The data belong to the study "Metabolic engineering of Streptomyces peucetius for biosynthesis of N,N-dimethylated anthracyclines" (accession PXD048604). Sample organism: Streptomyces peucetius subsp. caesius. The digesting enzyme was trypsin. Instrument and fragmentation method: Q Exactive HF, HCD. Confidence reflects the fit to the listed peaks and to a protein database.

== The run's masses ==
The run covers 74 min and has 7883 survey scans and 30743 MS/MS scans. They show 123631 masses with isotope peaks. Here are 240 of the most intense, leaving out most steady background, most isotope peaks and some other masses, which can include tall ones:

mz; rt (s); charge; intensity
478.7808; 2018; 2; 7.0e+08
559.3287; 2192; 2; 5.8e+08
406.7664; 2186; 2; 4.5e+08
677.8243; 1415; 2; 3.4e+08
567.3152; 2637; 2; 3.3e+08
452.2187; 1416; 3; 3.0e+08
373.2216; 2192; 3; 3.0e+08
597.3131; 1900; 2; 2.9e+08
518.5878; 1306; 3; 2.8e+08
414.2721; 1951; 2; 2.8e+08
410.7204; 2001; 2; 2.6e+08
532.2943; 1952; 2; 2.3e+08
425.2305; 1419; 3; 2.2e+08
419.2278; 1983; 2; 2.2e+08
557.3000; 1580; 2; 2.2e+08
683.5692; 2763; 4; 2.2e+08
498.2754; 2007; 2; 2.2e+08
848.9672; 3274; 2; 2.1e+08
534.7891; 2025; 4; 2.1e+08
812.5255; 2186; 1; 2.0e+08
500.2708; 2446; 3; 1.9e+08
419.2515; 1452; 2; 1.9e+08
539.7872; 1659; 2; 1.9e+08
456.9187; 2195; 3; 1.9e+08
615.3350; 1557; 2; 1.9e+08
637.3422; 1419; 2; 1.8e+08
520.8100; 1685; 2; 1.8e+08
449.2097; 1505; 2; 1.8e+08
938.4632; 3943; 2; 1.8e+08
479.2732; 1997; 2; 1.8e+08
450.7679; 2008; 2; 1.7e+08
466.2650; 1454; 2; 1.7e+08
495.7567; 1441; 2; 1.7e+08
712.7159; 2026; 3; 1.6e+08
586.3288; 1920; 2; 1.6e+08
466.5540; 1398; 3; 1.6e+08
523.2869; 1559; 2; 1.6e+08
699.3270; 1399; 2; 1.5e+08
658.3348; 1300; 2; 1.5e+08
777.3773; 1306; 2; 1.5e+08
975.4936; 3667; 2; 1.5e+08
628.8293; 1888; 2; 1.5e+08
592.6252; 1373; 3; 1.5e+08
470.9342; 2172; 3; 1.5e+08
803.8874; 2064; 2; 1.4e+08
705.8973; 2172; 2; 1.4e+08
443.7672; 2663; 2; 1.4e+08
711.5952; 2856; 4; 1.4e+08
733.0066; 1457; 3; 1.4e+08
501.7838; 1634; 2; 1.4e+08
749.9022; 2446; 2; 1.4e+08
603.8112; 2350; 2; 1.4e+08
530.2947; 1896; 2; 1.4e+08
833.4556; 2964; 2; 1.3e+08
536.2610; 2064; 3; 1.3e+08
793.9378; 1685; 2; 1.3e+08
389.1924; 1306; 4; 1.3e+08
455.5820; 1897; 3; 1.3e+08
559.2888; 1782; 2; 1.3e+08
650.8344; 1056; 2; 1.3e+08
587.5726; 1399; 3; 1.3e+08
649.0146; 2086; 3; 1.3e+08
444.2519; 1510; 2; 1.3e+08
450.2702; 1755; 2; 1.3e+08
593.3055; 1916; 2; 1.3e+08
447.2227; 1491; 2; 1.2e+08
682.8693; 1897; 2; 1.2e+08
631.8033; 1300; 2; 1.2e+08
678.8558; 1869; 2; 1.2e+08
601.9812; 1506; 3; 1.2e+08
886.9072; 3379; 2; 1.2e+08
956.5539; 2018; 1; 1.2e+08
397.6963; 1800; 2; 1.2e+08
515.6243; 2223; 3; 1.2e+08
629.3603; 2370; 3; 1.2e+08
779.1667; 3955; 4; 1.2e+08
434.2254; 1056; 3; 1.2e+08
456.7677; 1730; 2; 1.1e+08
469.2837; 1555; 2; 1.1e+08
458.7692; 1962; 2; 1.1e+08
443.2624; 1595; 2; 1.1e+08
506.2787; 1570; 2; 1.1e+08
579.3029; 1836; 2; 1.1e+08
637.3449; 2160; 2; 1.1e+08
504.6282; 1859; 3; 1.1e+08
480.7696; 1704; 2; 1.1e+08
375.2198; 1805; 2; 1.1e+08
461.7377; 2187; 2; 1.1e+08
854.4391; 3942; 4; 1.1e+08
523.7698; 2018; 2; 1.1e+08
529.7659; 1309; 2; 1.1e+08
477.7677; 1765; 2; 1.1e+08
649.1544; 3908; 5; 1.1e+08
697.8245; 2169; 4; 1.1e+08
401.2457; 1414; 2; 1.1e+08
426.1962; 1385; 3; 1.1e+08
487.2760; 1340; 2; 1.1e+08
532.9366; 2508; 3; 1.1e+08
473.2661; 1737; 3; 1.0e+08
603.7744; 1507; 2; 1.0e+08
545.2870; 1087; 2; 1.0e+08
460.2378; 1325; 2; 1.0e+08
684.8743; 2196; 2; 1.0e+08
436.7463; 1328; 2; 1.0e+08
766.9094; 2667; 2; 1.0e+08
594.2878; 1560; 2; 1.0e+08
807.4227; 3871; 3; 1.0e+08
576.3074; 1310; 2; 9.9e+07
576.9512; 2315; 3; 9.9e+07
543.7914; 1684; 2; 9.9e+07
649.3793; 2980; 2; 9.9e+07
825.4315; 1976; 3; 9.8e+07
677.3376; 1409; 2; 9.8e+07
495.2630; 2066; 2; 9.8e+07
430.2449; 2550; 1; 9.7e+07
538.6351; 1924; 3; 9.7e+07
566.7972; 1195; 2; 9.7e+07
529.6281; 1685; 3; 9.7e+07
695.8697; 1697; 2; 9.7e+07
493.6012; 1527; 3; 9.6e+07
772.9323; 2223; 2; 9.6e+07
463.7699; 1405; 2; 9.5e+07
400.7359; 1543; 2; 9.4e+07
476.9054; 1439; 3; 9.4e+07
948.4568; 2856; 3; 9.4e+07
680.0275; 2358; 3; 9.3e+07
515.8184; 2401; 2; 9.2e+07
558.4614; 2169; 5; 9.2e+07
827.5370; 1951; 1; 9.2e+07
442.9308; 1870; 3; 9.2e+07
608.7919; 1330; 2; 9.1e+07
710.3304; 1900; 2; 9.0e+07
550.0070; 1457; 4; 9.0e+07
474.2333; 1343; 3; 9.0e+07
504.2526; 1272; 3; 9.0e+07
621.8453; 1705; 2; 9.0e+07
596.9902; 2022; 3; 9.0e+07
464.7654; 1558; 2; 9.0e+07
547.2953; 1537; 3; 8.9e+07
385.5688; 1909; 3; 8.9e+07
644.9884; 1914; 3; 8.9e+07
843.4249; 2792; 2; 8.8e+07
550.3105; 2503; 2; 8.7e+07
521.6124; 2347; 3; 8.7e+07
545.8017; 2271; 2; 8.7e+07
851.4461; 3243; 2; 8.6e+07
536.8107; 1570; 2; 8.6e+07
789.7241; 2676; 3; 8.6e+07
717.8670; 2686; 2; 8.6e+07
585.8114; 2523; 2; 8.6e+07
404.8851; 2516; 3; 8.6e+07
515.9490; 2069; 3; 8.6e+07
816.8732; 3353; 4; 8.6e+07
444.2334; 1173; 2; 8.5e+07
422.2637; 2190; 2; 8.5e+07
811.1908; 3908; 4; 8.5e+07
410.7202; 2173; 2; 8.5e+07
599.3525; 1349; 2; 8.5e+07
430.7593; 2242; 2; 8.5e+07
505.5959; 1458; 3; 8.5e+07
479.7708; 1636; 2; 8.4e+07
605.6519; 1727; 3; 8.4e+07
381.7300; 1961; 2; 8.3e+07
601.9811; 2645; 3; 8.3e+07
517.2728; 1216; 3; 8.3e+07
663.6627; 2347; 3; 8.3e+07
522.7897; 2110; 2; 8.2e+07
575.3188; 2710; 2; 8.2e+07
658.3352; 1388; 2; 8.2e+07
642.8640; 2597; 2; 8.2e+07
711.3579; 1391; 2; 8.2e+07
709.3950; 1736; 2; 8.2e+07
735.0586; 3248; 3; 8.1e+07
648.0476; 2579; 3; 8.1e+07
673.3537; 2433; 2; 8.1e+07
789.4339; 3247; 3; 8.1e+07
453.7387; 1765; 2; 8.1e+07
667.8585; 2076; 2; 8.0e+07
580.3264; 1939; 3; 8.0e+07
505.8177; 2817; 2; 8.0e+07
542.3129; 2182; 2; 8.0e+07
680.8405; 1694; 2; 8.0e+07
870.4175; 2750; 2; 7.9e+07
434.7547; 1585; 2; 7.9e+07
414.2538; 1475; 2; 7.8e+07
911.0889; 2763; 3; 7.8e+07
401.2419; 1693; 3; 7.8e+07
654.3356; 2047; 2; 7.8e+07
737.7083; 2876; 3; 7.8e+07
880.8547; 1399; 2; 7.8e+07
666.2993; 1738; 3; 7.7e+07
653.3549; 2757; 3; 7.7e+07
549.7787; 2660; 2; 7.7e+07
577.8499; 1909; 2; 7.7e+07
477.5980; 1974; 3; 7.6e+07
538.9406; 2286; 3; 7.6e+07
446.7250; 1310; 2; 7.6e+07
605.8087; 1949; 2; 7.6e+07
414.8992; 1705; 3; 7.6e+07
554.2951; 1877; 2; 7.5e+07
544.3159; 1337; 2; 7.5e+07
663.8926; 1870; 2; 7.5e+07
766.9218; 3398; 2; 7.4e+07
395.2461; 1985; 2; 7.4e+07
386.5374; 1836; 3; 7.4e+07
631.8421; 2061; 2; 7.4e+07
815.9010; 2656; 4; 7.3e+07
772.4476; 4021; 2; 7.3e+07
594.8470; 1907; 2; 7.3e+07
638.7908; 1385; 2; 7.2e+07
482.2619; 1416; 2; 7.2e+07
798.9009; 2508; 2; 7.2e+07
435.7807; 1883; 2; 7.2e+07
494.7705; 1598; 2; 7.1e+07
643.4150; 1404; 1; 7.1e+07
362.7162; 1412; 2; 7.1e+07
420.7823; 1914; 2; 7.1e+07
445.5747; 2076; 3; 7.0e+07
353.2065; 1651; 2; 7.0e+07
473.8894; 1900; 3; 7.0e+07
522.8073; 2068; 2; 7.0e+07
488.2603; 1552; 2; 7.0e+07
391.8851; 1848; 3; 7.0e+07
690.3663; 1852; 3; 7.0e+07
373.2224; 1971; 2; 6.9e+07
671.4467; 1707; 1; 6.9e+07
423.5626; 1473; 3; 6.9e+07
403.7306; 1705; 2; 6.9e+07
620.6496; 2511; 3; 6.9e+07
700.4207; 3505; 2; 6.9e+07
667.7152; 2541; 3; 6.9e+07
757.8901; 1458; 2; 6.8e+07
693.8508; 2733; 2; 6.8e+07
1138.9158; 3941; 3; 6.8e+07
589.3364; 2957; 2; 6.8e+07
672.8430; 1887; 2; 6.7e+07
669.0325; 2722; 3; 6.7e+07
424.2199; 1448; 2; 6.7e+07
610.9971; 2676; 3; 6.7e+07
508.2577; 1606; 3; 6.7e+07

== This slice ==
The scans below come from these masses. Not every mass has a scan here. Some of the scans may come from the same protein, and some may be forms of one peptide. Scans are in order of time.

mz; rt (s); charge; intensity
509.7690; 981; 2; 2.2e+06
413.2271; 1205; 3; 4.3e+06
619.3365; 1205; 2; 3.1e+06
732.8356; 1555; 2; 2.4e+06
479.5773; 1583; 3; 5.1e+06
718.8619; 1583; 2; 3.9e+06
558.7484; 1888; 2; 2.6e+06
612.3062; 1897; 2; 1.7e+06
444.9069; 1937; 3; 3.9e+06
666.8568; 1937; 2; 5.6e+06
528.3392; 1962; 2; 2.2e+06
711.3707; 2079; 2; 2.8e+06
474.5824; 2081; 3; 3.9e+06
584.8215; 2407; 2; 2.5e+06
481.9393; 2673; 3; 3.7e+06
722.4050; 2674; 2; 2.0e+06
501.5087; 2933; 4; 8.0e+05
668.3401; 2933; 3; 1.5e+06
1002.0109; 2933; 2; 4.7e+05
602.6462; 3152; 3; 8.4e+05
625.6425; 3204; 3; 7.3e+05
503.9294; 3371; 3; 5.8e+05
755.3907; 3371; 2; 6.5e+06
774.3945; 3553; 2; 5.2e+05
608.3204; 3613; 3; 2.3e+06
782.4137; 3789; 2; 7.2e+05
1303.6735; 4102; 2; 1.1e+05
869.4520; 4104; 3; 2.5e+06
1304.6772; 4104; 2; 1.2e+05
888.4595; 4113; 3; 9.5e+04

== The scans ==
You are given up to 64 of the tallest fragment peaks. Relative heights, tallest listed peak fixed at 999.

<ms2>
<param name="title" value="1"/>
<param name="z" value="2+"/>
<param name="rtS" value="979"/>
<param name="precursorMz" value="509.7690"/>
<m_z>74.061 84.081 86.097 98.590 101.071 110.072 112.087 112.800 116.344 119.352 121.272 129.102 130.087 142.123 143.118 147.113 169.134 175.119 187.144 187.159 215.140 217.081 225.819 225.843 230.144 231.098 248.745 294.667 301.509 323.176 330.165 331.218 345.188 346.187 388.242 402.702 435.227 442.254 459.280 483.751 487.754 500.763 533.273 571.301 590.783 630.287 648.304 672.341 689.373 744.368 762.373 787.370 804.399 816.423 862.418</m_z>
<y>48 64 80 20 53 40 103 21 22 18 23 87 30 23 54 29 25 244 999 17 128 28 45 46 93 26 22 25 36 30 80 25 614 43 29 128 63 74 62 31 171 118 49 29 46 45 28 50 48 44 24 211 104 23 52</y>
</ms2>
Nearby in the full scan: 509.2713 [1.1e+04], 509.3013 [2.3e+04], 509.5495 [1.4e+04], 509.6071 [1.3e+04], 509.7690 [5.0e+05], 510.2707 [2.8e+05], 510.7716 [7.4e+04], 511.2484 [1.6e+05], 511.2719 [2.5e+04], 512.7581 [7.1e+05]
Peptide matches:
1. TIDTEAGRR (prob. 0.99)
Ions assigned: 74.061 a1 | 86.097 imm(L/I) | 112.087 imm(R-NH3) | 175.119 y1 | 187.144 a2 | 215.140 b2 | 217.081 internal DT | 230.144 y4(2+) | 231.098 internal TE | 294.667 y5(2+) | 330.165 b3 | 331.218 y2 | 345.188 y6(2+) | 388.242 y3 | 402.702 y7(2+) | 442.254 y4-NH3 | 459.280 y4 | 500.763 prec-H2O(2+) | 571.301 y5-NH3 | 672.341 y6-NH3 | 689.373 y6 | 787.370 y7-NH3 | 804.399 y7

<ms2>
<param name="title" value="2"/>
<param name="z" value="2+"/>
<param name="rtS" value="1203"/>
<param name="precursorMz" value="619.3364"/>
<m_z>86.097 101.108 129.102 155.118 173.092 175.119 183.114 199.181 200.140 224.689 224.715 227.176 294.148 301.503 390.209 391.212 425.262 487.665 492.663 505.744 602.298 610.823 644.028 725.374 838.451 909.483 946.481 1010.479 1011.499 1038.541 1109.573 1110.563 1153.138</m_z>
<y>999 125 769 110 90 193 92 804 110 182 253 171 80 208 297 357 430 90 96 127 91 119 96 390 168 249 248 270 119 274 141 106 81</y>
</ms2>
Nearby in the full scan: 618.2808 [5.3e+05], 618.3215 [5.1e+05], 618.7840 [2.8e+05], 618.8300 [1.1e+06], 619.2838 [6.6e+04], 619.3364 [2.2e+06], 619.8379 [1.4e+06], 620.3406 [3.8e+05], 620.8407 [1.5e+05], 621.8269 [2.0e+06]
Peptide matches:
1. KAEAINADHIR (prob. 0.99)
Ions assigned: 86.097 imm(L/I) | 101.108 a1 | 175.119 y1 | 183.114 b2-NH3 | 200.140 b2 | 425.262 y3 | 610.823 prec-NH3(2+) | 725.374 y6 | 838.451 y7 | 909.483 y8 | 1038.541 y9 | 1109.573 y10

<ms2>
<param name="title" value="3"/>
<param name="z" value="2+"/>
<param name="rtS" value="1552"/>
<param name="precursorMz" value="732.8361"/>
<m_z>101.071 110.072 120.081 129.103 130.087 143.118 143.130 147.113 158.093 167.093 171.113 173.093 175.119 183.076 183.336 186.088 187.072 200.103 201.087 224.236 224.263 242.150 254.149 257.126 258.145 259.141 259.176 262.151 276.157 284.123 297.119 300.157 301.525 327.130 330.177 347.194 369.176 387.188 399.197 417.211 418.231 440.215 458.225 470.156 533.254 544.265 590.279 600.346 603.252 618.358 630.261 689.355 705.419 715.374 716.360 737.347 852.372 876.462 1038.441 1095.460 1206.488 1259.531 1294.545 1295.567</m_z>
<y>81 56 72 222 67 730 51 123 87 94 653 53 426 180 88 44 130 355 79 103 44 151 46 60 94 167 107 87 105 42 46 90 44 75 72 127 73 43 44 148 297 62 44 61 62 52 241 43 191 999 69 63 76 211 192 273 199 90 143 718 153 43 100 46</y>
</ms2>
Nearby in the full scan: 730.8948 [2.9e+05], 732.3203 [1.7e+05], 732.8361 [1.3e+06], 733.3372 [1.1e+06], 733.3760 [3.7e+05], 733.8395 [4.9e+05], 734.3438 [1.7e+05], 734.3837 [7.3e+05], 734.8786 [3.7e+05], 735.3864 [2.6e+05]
Peptide matches:
1. AVAQGGEDFGDAAEK (prob. 0.99)
Ions assigned: 101.071 imm(Q) | 120.081 imm(F) | 129.103 y1-H2O | 130.087 y1-NH3 | 143.118 a2 | 147.113 y1 | 158.093 internal QG-CO | 171.113 b2 | 173.093 internal AE-CO | 183.076 internal AE-H2O | 186.088 internal QG | 187.072 internal GE | 200.103 internal AQ | 201.087 internal AE | 242.150 b3 | 257.126 internal AQG | 258.145 y2-H2O | 276.157 y2 | 347.194 y3 | 369.176 y7(2+) | 418.231 y4 | 533.254 y5 | 590.279 y6 | 603.252 y12-H2O(2+) | 737.347 y7 | 852.372 y8 | 1038.441 y10 | 1095.460 y11 | 1206.488 y12-NH3 | 1294.545 y13

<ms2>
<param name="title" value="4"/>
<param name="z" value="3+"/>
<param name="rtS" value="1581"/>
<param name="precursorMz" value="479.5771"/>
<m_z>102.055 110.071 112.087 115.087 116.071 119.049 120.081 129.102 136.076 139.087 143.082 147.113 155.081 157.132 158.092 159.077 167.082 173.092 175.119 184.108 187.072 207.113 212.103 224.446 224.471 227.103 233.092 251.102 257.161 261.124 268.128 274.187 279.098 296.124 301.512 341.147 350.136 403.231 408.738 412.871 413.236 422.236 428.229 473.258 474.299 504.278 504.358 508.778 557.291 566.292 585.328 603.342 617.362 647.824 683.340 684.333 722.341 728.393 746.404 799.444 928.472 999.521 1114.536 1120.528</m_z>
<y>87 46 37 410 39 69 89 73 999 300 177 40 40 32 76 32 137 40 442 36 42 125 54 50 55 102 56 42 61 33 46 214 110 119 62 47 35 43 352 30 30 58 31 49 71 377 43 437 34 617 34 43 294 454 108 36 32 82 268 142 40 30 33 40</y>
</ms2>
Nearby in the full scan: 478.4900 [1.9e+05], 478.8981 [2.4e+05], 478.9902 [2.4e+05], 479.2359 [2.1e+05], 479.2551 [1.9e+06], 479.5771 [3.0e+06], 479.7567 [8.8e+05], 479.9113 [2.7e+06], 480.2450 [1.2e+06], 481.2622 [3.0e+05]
Peptide matches:
1. AAYDAEGRESIVR (prob. 0.99)
Ions assigned: 102.055 imm(E) | 112.087 imm(R-NH3) | 115.087 a2 | 136.076 imm(Y) | 143.082 b2 | 158.092 y1-NH3 | 159.077 internal DA-CO | 175.119 y1 | 187.072 internal DA | 251.102 internal YD-CO | 257.161 y2-NH3 | 274.187 y2 | 279.098 internal YD | 350.136 internal AYD | 408.738 y7(2+) | 473.258 y8(2+) | 474.299 y4 | 508.778 y9(2+) | 557.291 y10-H2O(2+) | 566.292 y10(2+) | 603.342 y5 | 647.824 y11(2+) | 683.340 y12(2+) | 799.444 y7-NH3 | 999.521 y9-NH3

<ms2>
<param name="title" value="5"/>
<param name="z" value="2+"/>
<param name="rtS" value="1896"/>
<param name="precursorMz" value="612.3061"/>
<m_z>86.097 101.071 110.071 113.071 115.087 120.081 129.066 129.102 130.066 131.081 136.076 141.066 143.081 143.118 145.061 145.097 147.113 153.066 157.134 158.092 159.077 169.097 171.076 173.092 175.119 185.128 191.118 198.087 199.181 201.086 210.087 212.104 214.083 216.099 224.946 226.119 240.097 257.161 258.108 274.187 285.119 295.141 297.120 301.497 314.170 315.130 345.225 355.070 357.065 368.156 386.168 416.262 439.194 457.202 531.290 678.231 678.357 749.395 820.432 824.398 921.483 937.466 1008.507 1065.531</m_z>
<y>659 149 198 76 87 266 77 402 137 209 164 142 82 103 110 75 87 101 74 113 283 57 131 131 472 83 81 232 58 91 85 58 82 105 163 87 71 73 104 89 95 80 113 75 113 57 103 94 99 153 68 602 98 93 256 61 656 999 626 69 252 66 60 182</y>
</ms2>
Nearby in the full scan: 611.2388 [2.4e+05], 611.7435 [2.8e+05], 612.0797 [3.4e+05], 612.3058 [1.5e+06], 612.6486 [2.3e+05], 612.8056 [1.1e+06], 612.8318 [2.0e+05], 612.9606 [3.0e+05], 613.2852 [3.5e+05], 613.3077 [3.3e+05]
Peptide matches:
1. ASGSTAAFDAAVR (prob. 0.99)
Ions assigned: 115.087 internal AA-CO | 120.081 imm(F) | 131.081 a2 | 141.066 b2-H2O | 143.081 internal AA | 145.061 internal SG | 145.097 internal TA-CO | 158.092 y1-NH3 | 159.077 b2 | 173.092 internal TA | 175.119 y1 | 198.087 b3-H2O | 216.099 b3 | 257.161 y2-NH3 | 258.108 internal DAA | 274.187 y2 | 285.119 b4-H2O | 345.225 y3 | 386.168 b5-H2O | 416.262 y4 | 457.202 b6-H2O | 531.290 y5 | 678.357 y6 | 749.395 y7 | 820.432 y8 | 921.483 y9 | 1008.507 y10 | 1065.531 y11

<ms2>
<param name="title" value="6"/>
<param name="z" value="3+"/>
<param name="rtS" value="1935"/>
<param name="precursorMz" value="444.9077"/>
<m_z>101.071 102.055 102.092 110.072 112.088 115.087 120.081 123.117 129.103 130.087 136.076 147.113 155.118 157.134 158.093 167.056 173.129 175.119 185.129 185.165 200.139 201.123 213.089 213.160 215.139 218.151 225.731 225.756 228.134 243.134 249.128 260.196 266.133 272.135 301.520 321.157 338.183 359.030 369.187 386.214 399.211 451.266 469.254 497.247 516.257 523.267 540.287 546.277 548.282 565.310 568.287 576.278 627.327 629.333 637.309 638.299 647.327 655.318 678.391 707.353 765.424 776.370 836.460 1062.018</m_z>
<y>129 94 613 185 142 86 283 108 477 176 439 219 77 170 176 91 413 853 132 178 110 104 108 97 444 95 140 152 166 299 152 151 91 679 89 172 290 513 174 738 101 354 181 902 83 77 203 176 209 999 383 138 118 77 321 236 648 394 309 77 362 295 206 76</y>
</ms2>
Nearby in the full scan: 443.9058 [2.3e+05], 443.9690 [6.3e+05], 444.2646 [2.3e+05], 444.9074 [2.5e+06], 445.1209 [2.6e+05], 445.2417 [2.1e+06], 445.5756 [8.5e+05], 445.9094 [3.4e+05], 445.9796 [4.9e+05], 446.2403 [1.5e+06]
Peptide matches:
1. RDPQASLNLYR (prob. 0.99)
Ions assigned: 101.071 imm(Q) | 112.088 imm(R-NH3) | 136.076 imm(Y) | 158.093 y1-NH3 | 173.129 internal SL-CO | 175.119 y1 | 200.139 internal LN-CO | 201.123 internal SL | 213.089 internal DP | 228.134 internal LN | 249.128 b4(2+) | 272.135 b2 | 321.157 y2-NH3 | 338.183 y2 | 369.187 b3 | 451.266 y3 | 469.254 a4 | 497.247 b4 | 540.287 a5 | 548.282 y4-NH3 | 565.310 y4 | 568.287 b5 | 637.309 b6-H2O | 638.299 b6-NH3 | 655.318 b6 | 678.391 y5 | 765.424 y6 | 836.460 y7

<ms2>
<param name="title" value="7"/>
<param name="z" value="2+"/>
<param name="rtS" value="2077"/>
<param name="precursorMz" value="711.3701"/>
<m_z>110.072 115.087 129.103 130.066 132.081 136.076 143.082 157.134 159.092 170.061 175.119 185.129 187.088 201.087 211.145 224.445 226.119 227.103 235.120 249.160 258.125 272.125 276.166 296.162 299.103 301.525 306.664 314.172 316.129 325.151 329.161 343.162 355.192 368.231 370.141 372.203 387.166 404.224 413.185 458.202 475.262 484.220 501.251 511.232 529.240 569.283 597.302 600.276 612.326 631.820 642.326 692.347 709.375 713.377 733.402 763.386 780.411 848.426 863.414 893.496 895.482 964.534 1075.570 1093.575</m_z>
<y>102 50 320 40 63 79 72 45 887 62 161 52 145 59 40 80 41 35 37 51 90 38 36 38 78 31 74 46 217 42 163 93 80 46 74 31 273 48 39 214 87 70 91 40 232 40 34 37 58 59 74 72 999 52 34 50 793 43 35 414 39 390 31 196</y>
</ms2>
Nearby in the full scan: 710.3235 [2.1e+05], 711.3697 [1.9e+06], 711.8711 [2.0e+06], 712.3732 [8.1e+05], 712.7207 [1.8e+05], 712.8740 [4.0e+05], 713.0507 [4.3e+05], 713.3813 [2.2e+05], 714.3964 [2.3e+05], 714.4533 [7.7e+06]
Peptide matches:
1. AAWEAIAPHAQTR (prob. 0.99)
Ions assigned: 110.072 imm(H) | 115.087 a2 | 143.082 b2 | 157.134 internal AI-CO | 159.092 imm(W) | 175.119 y1 | 185.129 internal AI | 201.087 internal EA | 235.120 internal PH | 258.125 internal AW | 276.166 y2 | 296.162 internal EAI-H2O | 314.172 internal EAI | 316.129 internal WE | 329.161 b3 | 355.192 y6(2+) | 387.166 internal AWE | 404.224 y3 | 458.202 b4 | 475.262 y4 | 511.232 b5-H2O | 529.240 b5 | 612.326 y5 | 631.820 y11-NH3(2+) | 642.326 b6 | 692.347 y6-NH3 | 709.375 y6 | 763.386 y7-NH3 | 780.411 y7 | 893.496 y8 | 964.534 y9 | 1075.570 y10-H2O | 1093.575 y10

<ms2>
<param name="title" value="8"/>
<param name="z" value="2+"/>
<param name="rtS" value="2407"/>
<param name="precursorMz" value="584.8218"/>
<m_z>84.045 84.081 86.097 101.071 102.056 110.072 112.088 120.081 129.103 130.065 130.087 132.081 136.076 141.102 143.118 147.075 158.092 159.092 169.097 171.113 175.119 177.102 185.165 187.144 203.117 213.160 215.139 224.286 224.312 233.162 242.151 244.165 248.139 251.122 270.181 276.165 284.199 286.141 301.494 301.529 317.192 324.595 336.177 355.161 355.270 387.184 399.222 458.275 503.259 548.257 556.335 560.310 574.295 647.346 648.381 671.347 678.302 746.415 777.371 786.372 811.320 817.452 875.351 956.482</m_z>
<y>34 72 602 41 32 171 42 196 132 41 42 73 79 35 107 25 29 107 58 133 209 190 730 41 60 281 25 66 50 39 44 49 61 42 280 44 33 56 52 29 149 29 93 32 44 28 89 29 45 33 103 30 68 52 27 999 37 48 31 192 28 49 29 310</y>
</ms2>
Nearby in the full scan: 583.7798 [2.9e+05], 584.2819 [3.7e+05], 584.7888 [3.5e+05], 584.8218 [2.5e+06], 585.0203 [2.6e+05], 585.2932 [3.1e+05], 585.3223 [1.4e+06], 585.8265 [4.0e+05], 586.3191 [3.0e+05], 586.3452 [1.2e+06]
Peptide matches:
1. VLGLDPAADAAR (prob. 0.99)
Ions assigned: 86.097 imm(L/I) | 112.088 imm(R-NH3) | 141.102 internal PA-CO | 143.118 internal LG-CO | 158.092 y1-NH3 | 169.097 internal PA | 171.113 internal LG | 175.119 y1 | 185.165 a2 | 213.160 b2 | 270.181 b3 | 284.199 internal LGL | 286.141 internal GLD | 317.192 y3 | 336.177 y7(2+) | 355.161 internal DPAA | 399.222 internal LGLD | 503.259 y5 | 574.295 y6 | 648.381 b7-H2O | 671.347 y7 | 786.372 y8 | 956.482 y10

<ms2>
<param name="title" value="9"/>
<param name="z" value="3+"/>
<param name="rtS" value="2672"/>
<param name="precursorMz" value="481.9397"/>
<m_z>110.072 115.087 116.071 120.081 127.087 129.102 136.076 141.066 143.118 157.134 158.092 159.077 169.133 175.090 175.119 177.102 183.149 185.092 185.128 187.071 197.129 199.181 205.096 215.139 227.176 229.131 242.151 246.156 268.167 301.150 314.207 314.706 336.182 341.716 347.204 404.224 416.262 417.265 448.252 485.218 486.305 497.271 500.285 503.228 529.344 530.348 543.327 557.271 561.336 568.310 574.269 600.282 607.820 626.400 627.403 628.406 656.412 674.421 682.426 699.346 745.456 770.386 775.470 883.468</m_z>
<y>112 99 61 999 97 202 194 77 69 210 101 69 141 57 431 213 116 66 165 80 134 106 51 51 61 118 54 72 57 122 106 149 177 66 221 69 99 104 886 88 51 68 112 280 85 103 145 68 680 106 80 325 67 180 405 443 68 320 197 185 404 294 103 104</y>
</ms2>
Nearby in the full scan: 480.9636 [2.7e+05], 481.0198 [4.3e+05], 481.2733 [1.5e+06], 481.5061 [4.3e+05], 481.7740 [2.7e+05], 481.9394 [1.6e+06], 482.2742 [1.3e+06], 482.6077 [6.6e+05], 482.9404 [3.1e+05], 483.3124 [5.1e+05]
Peptide matches:
1. AMKGDPVALLTTAR (prob. 0.99)
Ions assigned: 157.134 internal AL-CO | 158.092 y1-NH3 | 169.133 internal PV-CO | 175.090 a2 | 175.119 y1 | 185.128 internal AL | 197.129 internal PV | 199.181 internal LL-CO | 215.139 internal LT | 227.176 internal LL | 229.131 y2-NH3 | 246.156 y2 | 268.167 internal PVA | 301.150 internal KGD | 347.204 y3 | 448.252 y4 | 485.218 b5-H2O | 503.228 b5 | 543.327 y5-H2O | 561.336 y5 | 600.282 b6 | 656.412 y6-H2O | 674.421 y6 | 699.346 b7 | 745.456 y7 | 770.386 b8 | 883.468 b9

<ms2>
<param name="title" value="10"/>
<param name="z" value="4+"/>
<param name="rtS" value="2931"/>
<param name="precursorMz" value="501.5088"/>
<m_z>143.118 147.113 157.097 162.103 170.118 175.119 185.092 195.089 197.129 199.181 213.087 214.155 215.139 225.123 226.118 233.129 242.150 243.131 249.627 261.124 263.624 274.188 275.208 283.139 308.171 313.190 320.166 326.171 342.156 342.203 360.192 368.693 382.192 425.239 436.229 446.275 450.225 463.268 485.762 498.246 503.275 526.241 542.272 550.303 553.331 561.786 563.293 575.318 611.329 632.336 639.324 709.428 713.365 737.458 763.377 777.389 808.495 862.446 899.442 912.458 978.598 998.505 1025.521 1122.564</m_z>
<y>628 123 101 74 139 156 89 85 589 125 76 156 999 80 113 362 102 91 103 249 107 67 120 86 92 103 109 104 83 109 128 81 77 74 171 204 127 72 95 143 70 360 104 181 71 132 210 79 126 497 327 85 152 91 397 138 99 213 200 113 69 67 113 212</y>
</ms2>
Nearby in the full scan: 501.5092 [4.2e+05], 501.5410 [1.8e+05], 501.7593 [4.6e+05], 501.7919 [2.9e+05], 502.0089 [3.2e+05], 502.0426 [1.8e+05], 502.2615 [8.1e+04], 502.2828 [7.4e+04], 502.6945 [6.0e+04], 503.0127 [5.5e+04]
Peptide matches:
1. EIPSFGHLPYVMGEGNKK (prob. 0.99)
Ions assigned: 147.113 y1 | 215.139 a2 | 225.123 b2-H2O | 243.131 b2 | 275.208 y2 | 308.171 internal GHL | 342.156 internal FGH | 360.192 internal PYV | 382.192 y7(2+) | 446.275 y4 | 526.241 internal PSFGH | 561.786 y10(2+) | 575.318 y5 | 632.336 y6 | 639.324 internal PSFGHL | 763.377 y7 | 862.446 y8 | 1122.564 y10

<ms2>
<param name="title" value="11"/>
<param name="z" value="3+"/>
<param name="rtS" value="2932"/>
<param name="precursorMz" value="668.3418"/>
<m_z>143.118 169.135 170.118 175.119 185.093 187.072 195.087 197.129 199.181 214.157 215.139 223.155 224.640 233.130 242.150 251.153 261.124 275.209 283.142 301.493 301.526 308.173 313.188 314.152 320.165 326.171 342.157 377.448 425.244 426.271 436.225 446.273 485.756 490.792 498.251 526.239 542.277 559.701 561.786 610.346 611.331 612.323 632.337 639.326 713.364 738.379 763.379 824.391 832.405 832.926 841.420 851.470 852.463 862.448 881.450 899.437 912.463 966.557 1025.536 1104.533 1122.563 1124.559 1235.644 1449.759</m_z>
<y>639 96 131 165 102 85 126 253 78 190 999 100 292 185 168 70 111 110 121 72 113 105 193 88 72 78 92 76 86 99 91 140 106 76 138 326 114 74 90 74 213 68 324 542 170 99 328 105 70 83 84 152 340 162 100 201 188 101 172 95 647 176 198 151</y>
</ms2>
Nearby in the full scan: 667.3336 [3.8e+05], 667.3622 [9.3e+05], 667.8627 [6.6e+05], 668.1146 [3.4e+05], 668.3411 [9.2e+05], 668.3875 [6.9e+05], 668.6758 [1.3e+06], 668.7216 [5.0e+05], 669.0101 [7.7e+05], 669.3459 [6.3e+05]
Same neutral mass as scan 10, in a different charge state and at about the same time. The peaks in common include scan 10's y2, y4, y6, y7, y8, y10 and y10(2+).
Peptide matches:
1. EIPSFGHLPYVMGEGNKK (prob. 0.90)
Ions assigned: 215.139 a2 | 275.209 y2 | 308.173 internal GHL | 342.157 internal FGH | 446.273 y4 | 526.239 internal PSFGH | 561.786 y10(2+) | 632.337 y6 | 639.326 internal PSFGHL | 763.379 y7 | 862.448 y8 | 881.450 b8 | 1122.563 y10 | 1235.644 y11

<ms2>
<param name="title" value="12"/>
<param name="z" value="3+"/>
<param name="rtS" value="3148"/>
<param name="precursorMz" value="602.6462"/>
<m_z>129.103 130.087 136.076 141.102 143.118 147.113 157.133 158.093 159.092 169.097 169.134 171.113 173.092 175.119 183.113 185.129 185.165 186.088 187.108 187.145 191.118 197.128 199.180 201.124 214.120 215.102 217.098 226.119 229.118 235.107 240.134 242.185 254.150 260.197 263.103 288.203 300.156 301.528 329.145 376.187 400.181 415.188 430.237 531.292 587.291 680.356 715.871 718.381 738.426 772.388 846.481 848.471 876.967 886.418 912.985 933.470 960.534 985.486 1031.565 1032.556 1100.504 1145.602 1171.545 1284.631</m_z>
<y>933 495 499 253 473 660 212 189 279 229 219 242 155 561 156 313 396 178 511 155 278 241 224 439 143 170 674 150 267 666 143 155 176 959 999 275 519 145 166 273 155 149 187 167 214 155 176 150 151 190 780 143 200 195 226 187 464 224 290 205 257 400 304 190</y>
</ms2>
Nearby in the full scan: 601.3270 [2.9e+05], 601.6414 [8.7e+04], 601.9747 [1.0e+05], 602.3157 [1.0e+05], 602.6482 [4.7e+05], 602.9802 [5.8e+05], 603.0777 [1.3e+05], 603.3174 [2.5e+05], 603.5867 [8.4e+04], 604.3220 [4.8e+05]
Peptide matches:
1. FDLADVNANPARFDLK (prob. 0.99)
Ions assigned: 129.103 y1-H2O | 130.087 y1-NH3 | 147.113 y1 | 235.107 a2 | 242.185 y2-H2O | 260.197 y2 | 263.103 b2 | 300.156 internal DLA | 329.145 internal DVN | 376.187 b3 | 400.181 internal ADVN | 587.291 internal PARFD | 680.356 y12(2+) | 715.871 y13(2+) | 846.481 y7 | 960.534 y8 | 1031.565 y9 | 1145.602 y10 | 1284.631 b12

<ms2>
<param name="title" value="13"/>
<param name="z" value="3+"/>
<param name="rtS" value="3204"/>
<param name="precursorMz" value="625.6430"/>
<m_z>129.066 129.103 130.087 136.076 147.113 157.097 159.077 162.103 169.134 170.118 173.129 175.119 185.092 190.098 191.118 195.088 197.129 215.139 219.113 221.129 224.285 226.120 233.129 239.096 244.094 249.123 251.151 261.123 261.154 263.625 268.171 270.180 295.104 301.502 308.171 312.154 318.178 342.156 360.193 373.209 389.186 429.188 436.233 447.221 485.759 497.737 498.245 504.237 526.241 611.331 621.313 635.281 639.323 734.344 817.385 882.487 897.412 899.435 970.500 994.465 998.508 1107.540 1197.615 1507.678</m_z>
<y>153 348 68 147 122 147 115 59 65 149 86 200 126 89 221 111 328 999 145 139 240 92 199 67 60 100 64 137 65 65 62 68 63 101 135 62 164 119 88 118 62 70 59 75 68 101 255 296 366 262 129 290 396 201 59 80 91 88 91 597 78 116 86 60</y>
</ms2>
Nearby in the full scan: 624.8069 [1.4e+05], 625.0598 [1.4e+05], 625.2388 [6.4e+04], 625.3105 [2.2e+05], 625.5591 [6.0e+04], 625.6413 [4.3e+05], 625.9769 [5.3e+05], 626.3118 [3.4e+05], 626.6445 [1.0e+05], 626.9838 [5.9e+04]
Relative to scan 11, this peptide measures about 128.10 Da lighter. Moved by the same mass: scan 11's y2 to 147.113 (y1 here), y4 to 318.178 (y3 here), y6 to 504.237 (y5 here), y7 to 635.281 (y6 here), y8 to 734.344 (y7 here).
Peptide matches:
1. EIPSFGHLPYVMGEGNK (prob. 0.99)
Ions assigned: 129.103 y1-H2O | 130.087 y1-NH3 | 136.076 imm(Y) | 147.113 y1 | 215.139 a2 | 244.094 internal GEG | 261.154 y2 | 308.171 internal GHL | 318.178 y3 | 342.156 internal FGH | 360.193 internal PYV | 429.188 internal SFGH | 447.221 y4 | 497.737 y9(2+) | 504.237 y5 | 526.241 internal PSFGH | 635.281 y6 | 639.323 internal PSFGHL | 734.344 y7 | 897.412 y8 | 994.465 y9 | 1107.540 y10

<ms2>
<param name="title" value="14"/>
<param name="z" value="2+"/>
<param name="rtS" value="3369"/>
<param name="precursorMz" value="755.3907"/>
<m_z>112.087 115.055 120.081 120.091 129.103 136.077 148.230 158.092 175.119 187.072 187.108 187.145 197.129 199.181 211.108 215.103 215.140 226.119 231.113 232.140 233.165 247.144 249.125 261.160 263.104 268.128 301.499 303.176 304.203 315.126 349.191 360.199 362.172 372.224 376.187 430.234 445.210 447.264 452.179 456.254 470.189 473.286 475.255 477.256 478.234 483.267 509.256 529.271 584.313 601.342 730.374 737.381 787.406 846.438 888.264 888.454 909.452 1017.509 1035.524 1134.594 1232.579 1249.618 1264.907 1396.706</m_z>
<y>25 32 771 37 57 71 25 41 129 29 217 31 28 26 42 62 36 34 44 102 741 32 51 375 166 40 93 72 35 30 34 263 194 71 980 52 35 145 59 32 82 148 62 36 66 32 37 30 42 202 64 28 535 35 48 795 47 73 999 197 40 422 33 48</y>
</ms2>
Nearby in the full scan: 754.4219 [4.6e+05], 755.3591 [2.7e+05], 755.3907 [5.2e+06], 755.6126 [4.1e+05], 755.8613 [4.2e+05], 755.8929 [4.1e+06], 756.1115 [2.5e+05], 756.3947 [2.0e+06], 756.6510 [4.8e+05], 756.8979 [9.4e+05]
Peptide matches:
1. LFDVFTGEQIGAGR (prob. 0.99)
Ions assigned: 112.087 imm(R-NH3) | 120.081 imm(F) | 158.092 y1-NH3 | 175.119 y1 | 187.072 internal GE | 187.108 internal DV-CO | 215.103 internal DV | 231.113 internal FT-H2O | 232.140 y2 | 233.165 a2 | 247.144 internal VF | 249.125 internal FT | 261.160 b2 | 263.104 internal FD | 303.176 y3 | 360.199 y4 | 362.172 internal FDV | 376.187 b3 | 447.264 a4 | 456.254 y5-NH3 | 473.286 y5 | 475.255 b4 | 509.256 y10-H2O(2+) | 584.313 y6-NH3 | 601.342 y6 | 787.406 y8 | 888.454 y9 | 1017.509 y10-H2O | 1035.524 y10 | 1134.594 y11 | 1249.618 y12

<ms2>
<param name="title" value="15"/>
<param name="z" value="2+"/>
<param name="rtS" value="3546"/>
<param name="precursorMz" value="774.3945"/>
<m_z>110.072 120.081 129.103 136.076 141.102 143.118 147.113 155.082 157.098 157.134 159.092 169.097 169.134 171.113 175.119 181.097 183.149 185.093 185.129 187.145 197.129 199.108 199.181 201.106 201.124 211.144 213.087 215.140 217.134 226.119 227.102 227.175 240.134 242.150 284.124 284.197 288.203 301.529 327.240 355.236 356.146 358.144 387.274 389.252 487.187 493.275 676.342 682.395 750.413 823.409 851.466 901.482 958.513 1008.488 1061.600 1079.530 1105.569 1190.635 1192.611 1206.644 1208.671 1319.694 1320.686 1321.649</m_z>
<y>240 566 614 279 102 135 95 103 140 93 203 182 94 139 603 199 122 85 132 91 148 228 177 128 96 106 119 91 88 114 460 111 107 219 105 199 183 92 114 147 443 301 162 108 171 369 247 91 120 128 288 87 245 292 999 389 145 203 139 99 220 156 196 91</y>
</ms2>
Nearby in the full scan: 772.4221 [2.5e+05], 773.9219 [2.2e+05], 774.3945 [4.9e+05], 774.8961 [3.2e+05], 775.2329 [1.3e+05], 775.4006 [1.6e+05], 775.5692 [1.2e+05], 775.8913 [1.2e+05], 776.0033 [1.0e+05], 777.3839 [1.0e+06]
Peptide matches:
1. MPEEPITFTDLVR (prob. 0.99)
Ions assigned: 120.081 imm(F) | 175.119 y1 | 201.106 a2 | 356.146 internal PEE | 358.144 b3 | 387.274 y3 | 487.187 b4 | 750.413 y6 | 851.466 y7 | 1061.600 y9 | 1190.635 y10 | 1319.694 y11
Probably co-isolated: LLGAIAGQFPGFAER/2 at m/z 773.93, with 227.175 b2 | 284.197 b3 | 355.236 b4 | 676.342 y6 | 823.409 y7 | 1008.488 y9 | 1079.530 y10 | 1192.611 y11

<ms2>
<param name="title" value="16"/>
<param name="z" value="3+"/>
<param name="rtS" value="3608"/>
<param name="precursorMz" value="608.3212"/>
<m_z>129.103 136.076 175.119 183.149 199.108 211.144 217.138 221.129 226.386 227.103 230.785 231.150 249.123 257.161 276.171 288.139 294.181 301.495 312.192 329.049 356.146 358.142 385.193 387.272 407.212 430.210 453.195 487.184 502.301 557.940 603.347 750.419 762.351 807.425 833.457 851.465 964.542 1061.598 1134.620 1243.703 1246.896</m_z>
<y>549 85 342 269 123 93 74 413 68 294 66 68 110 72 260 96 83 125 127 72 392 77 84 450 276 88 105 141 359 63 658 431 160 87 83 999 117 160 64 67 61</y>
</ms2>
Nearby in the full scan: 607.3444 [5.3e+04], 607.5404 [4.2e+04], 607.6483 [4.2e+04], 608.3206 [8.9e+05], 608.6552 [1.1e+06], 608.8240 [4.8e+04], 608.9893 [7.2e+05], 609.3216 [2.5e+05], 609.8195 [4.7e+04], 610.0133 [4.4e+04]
Compared with scan 15, the neutral mass is about 275.17 Da heavier. Shared peaks include scan 15's y1, y3, y6, y7 and y9. Shifted by that mass: that scan's b4 to 762.351 (b6 here).
Peptide matches:
1. FKMPEEPITFTDLVR (prob. 0.99)
Ions assigned: 175.119 y1 | 183.149 internal PI-CO | 199.108 internal PE-CO | 211.144 internal PI | 221.129 internal TF-CO | 227.103 internal PE | 249.123 internal TF | 257.161 y2-NH3 | 276.171 b2 | 294.181 internal PIT-H2O | 312.192 internal PIT | 356.146 internal PEE | 358.142 internal MPE | 387.272 y3 | 407.212 b3 | 430.210 b7(2+) | 453.195 internal PEEP | 487.184 internal MPEE | 502.301 y4 | 603.347 y5 | 750.419 y6 | 762.351 b6 | 833.457 y7-H2O | 851.465 y7 | 964.542 y8 | 1061.598 y9

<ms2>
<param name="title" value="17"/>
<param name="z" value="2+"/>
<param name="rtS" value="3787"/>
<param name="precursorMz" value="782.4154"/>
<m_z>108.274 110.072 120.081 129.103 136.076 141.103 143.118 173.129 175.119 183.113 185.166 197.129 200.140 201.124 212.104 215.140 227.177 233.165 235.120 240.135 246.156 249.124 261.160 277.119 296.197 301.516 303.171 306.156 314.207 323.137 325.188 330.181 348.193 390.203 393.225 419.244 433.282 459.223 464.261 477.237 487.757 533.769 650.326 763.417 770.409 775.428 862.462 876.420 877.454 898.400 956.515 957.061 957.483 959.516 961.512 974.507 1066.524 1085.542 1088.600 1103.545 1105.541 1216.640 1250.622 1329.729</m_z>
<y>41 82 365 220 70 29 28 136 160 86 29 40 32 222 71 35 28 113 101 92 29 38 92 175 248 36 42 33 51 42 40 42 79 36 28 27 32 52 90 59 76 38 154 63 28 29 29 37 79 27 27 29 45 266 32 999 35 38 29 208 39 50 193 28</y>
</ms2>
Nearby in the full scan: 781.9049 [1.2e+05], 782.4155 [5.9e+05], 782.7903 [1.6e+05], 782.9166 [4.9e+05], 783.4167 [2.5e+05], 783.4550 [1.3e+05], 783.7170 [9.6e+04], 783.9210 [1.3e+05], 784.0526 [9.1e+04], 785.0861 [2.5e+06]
Peptide matches:
1. ISLFEPNLGEAFAR (prob. 0.99)
Ions assigned: 120.081 imm(F) | 173.129 a2 | 175.119 y1 | 183.113 b2-H2O | 201.124 b2 | 212.104 internal PN | 233.165 internal LF-CO | 246.156 y2 | 249.124 internal FE-CO | 261.160 internal LF | 277.119 internal FE | 296.197 b3-H2O | 314.207 b3 | 325.188 internal PNL | 330.181 internal SLF-H2O | 348.193 internal SLF | 390.203 internal LFE | 393.225 y3 | 464.261 y4 | 477.237 internal SLFE | 487.757 y9(2+) | 650.326 y6 | 763.417 y7 | 877.454 y8 | 957.483 y9-NH3 | 974.507 y9 | 1085.542 y10-H2O | 1103.545 y10 | 1250.622 y11

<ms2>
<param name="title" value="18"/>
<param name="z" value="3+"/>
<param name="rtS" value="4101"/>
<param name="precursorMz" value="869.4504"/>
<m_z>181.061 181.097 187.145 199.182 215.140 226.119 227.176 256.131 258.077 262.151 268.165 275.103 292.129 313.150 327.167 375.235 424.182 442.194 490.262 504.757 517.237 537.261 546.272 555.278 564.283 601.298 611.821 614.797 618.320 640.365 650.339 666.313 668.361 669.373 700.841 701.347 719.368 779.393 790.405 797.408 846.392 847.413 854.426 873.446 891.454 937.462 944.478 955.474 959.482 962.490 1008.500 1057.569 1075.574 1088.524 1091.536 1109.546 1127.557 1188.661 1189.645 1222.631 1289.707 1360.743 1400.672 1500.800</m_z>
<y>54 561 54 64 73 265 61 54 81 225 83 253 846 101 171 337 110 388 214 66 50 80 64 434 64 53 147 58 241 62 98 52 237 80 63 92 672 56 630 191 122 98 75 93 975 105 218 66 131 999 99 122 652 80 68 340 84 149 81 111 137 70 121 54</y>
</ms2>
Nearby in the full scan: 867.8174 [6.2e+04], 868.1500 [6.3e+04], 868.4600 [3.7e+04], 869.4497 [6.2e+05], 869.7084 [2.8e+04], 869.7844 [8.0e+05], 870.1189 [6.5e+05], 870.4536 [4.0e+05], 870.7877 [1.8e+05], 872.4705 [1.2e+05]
Peptide matches:
1. YQPQTDLLEGTATLLATATQDLSR (prob. 0.99)
Ions assigned: 187.145 internal TL-CO | 199.182 internal LL-CO | 215.140 internal TL | 226.119 internal QP | 227.176 internal LL | 262.151 y2 | 275.103 b2-NH3 | 292.129 b2 | 327.167 internal PQT | 375.235 y3 | 442.194 internal PQTD | 490.262 y4 | 517.237 b4 | 555.278 internal PQTDL | 601.298 y5-NH3 | 618.320 y5 | 668.361 internal PQTDLL | 719.368 y6 | 790.405 y7 | 846.392 b7 | 873.446 y8-H2O | 891.454 y8 | 944.478 y9-H2O | 959.482 b8 | 962.490 y9 | 1057.569 y10-H2O | 1075.574 y10 | 1088.524 b9 | 1188.661 y11 | 1289.707 y12 | 1360.743 y13 | 1400.672 b13-H2O | 1500.800 y15-H2O

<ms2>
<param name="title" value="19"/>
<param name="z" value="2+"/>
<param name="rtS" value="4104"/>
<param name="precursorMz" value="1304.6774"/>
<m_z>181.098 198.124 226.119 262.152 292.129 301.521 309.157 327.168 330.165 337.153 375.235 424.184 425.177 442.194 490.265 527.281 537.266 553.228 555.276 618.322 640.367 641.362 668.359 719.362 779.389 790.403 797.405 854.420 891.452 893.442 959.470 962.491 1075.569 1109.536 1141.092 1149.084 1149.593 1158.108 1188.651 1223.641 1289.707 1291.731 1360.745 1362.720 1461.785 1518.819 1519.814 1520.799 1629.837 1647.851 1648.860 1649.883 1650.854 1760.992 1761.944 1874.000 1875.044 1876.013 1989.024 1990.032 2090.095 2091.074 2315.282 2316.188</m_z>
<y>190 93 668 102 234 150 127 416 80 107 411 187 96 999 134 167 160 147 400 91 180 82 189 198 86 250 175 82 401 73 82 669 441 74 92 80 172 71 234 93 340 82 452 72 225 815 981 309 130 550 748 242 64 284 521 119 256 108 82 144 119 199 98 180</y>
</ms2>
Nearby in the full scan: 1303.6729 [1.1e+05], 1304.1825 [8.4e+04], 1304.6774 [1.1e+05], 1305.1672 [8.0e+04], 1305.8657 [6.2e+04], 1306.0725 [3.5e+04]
Peptide matches:
1. YQPQTDLLEGTATLLATATQDLSR selected as M+2 (prob. 0.99)
Ions assigned: 198.124 internal QP-CO | 226.119 internal QP | 262.152 y2 | 292.129 b2 | 309.157 internal PQT-H2O | 327.168 internal PQT | 330.165 internal TDL | 375.235 y3 | 442.194 internal PQTD | 490.265 y4 | 555.276 internal PQTDL | 618.322 y5 | 668.359 internal PQTDLL | 719.362 y6 | 790.403 y7 | 891.452 y8 | 959.470 b8 | 962.491 y9 | 1075.569 y10 | 1149.084 y22-H2O(2+) | 1149.593 y22-NH3(2+) | 1158.108 y22(2+) | 1188.651 y11 | 1289.707 y12 | 1360.745 y13 | 1461.785 y14 | 1518.819 y15 | 1519.814 y15 isotope | 1629.837 y16-H2O | 1647.851 y16 | 1648.860 y16 isotope | 1874.000 y18 | 1989.024 b19 | 1990.032 b19 isotope | 2090.095 y20

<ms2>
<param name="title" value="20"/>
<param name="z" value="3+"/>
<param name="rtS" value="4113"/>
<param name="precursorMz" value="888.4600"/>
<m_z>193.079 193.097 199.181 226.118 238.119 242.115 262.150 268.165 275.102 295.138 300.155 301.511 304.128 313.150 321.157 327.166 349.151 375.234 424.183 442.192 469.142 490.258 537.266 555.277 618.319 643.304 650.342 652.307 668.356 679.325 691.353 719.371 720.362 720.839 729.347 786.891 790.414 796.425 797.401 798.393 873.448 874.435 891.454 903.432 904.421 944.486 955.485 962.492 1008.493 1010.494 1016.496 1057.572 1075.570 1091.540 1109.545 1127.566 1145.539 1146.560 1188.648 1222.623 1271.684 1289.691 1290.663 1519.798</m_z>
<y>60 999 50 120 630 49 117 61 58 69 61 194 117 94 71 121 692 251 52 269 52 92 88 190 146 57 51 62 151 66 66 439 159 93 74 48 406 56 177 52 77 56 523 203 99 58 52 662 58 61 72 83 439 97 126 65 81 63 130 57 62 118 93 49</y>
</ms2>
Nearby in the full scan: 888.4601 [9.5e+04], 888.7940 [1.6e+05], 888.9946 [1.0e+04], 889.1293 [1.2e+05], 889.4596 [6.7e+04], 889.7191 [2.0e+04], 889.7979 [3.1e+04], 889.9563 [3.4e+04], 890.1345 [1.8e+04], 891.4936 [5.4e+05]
Relative to scan 18, this peptide measures about 57.03 Da heavier. The peaks in common include that scan's y5, y6, y7, y8, y9, y10, y11 and y12. Shifted by that mass: scan 18's b2 to 349.151, b7 to 903.432, b8 to 1016.496, b9 to 1145.539.
Peptide matches:
1. (+57.02)-YQPQTDLLEGTATLLATATQDLSR (prob. 0.70)
Ions assigned: 193.097 a1 | 226.118 internal QP | 262.150 y2 | 300.155 internal LEG | 321.157 a2 | 327.166 internal PQT | 349.151 b2 | 375.234 y3 | 442.192 internal PQTD | 490.258 y4 | 555.277 internal PQTDL | 618.319 y5 | 668.356 internal PQTDLL | 719.371 y6 | 790.414 y7 | 873.448 y8-H2O | 874.435 y8-NH3 | 891.454 y8 | 903.432 b7 | 944.486 y9-H2O | 962.492 y9 | 1016.496 b8 | 1057.572 y10-H2O | 1075.570 y10 | 1145.539 b9 | 1188.648 y11 | 1271.684 y12-H2O | 1289.691 y12

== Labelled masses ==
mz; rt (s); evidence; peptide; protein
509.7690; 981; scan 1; TIDTEAGRR; -
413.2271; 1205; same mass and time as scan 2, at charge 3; KAEAINADHIR; gltX
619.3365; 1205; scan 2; KAEAINADHIR; gltX
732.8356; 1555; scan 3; AVAQGGEDFGDAAEK; -
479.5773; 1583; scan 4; AAYDAEGRESIVR; gltX
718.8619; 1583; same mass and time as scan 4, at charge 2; AAYDAEGRESIVR; gltX
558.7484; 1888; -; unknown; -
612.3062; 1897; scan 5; ASGSTAAFDAAVR; -
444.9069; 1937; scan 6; RDPQASLNLYR; gltX
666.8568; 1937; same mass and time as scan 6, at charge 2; RDPQASLNLYR; gltX
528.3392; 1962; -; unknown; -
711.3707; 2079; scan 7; AAWEAIAPHAQTR; gltX
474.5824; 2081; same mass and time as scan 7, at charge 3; AAWEAIAPHAQTR; gltX
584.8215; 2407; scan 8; VLGLDPAADAAR; -
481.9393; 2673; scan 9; AMKGDPVALLTTAR; gltX
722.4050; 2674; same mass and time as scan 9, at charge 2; AMKGDPVALLTTAR; gltX
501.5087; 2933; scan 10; EIPSFGHLPYVMGEGNKK; gltX
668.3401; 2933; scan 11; EIPSFGHLPYVMGEGNKK; gltX
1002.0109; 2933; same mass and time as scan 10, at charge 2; EIPSFGHLPYVMGEGNKK; gltX
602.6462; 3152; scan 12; FDLADVNANPARFDLK; gltX
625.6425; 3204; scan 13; EIPSFGHLPYVMGEGNK; gltX
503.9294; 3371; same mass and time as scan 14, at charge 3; LFDVFTGEQIGAGR; -
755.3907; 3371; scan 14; LFDVFTGEQIGAGR; -
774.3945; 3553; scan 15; MPEEPITFTDLVR; gltX
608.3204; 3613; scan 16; FKMPEEPITFTDLVR; gltX
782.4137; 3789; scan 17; ISLFEPNLGEAFAR; -
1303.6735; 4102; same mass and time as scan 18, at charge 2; YQPQTDLLEGTATLLATATQDLSR; -
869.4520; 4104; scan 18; YQPQTDLLEGTATLLATATQDLSR; -
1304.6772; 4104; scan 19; YQPQTDLLEGTATLLATATQDLSR selected as M+2; -
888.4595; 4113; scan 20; (+57.02)-YQPQTDLLEGTATLLATATQDLSR (uncertain); -

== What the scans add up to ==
- Scans 2, 4, 6, 7, 9, 10, 11, 12, 13, 15 and 16: 10 peptides of Glutamate--tRNA ligase (gltX, A0ABY6IC94). These scans cover residues 146-173, 241-258, 262-272, 308-334, 364-376 and 405-418 of its 492 residues.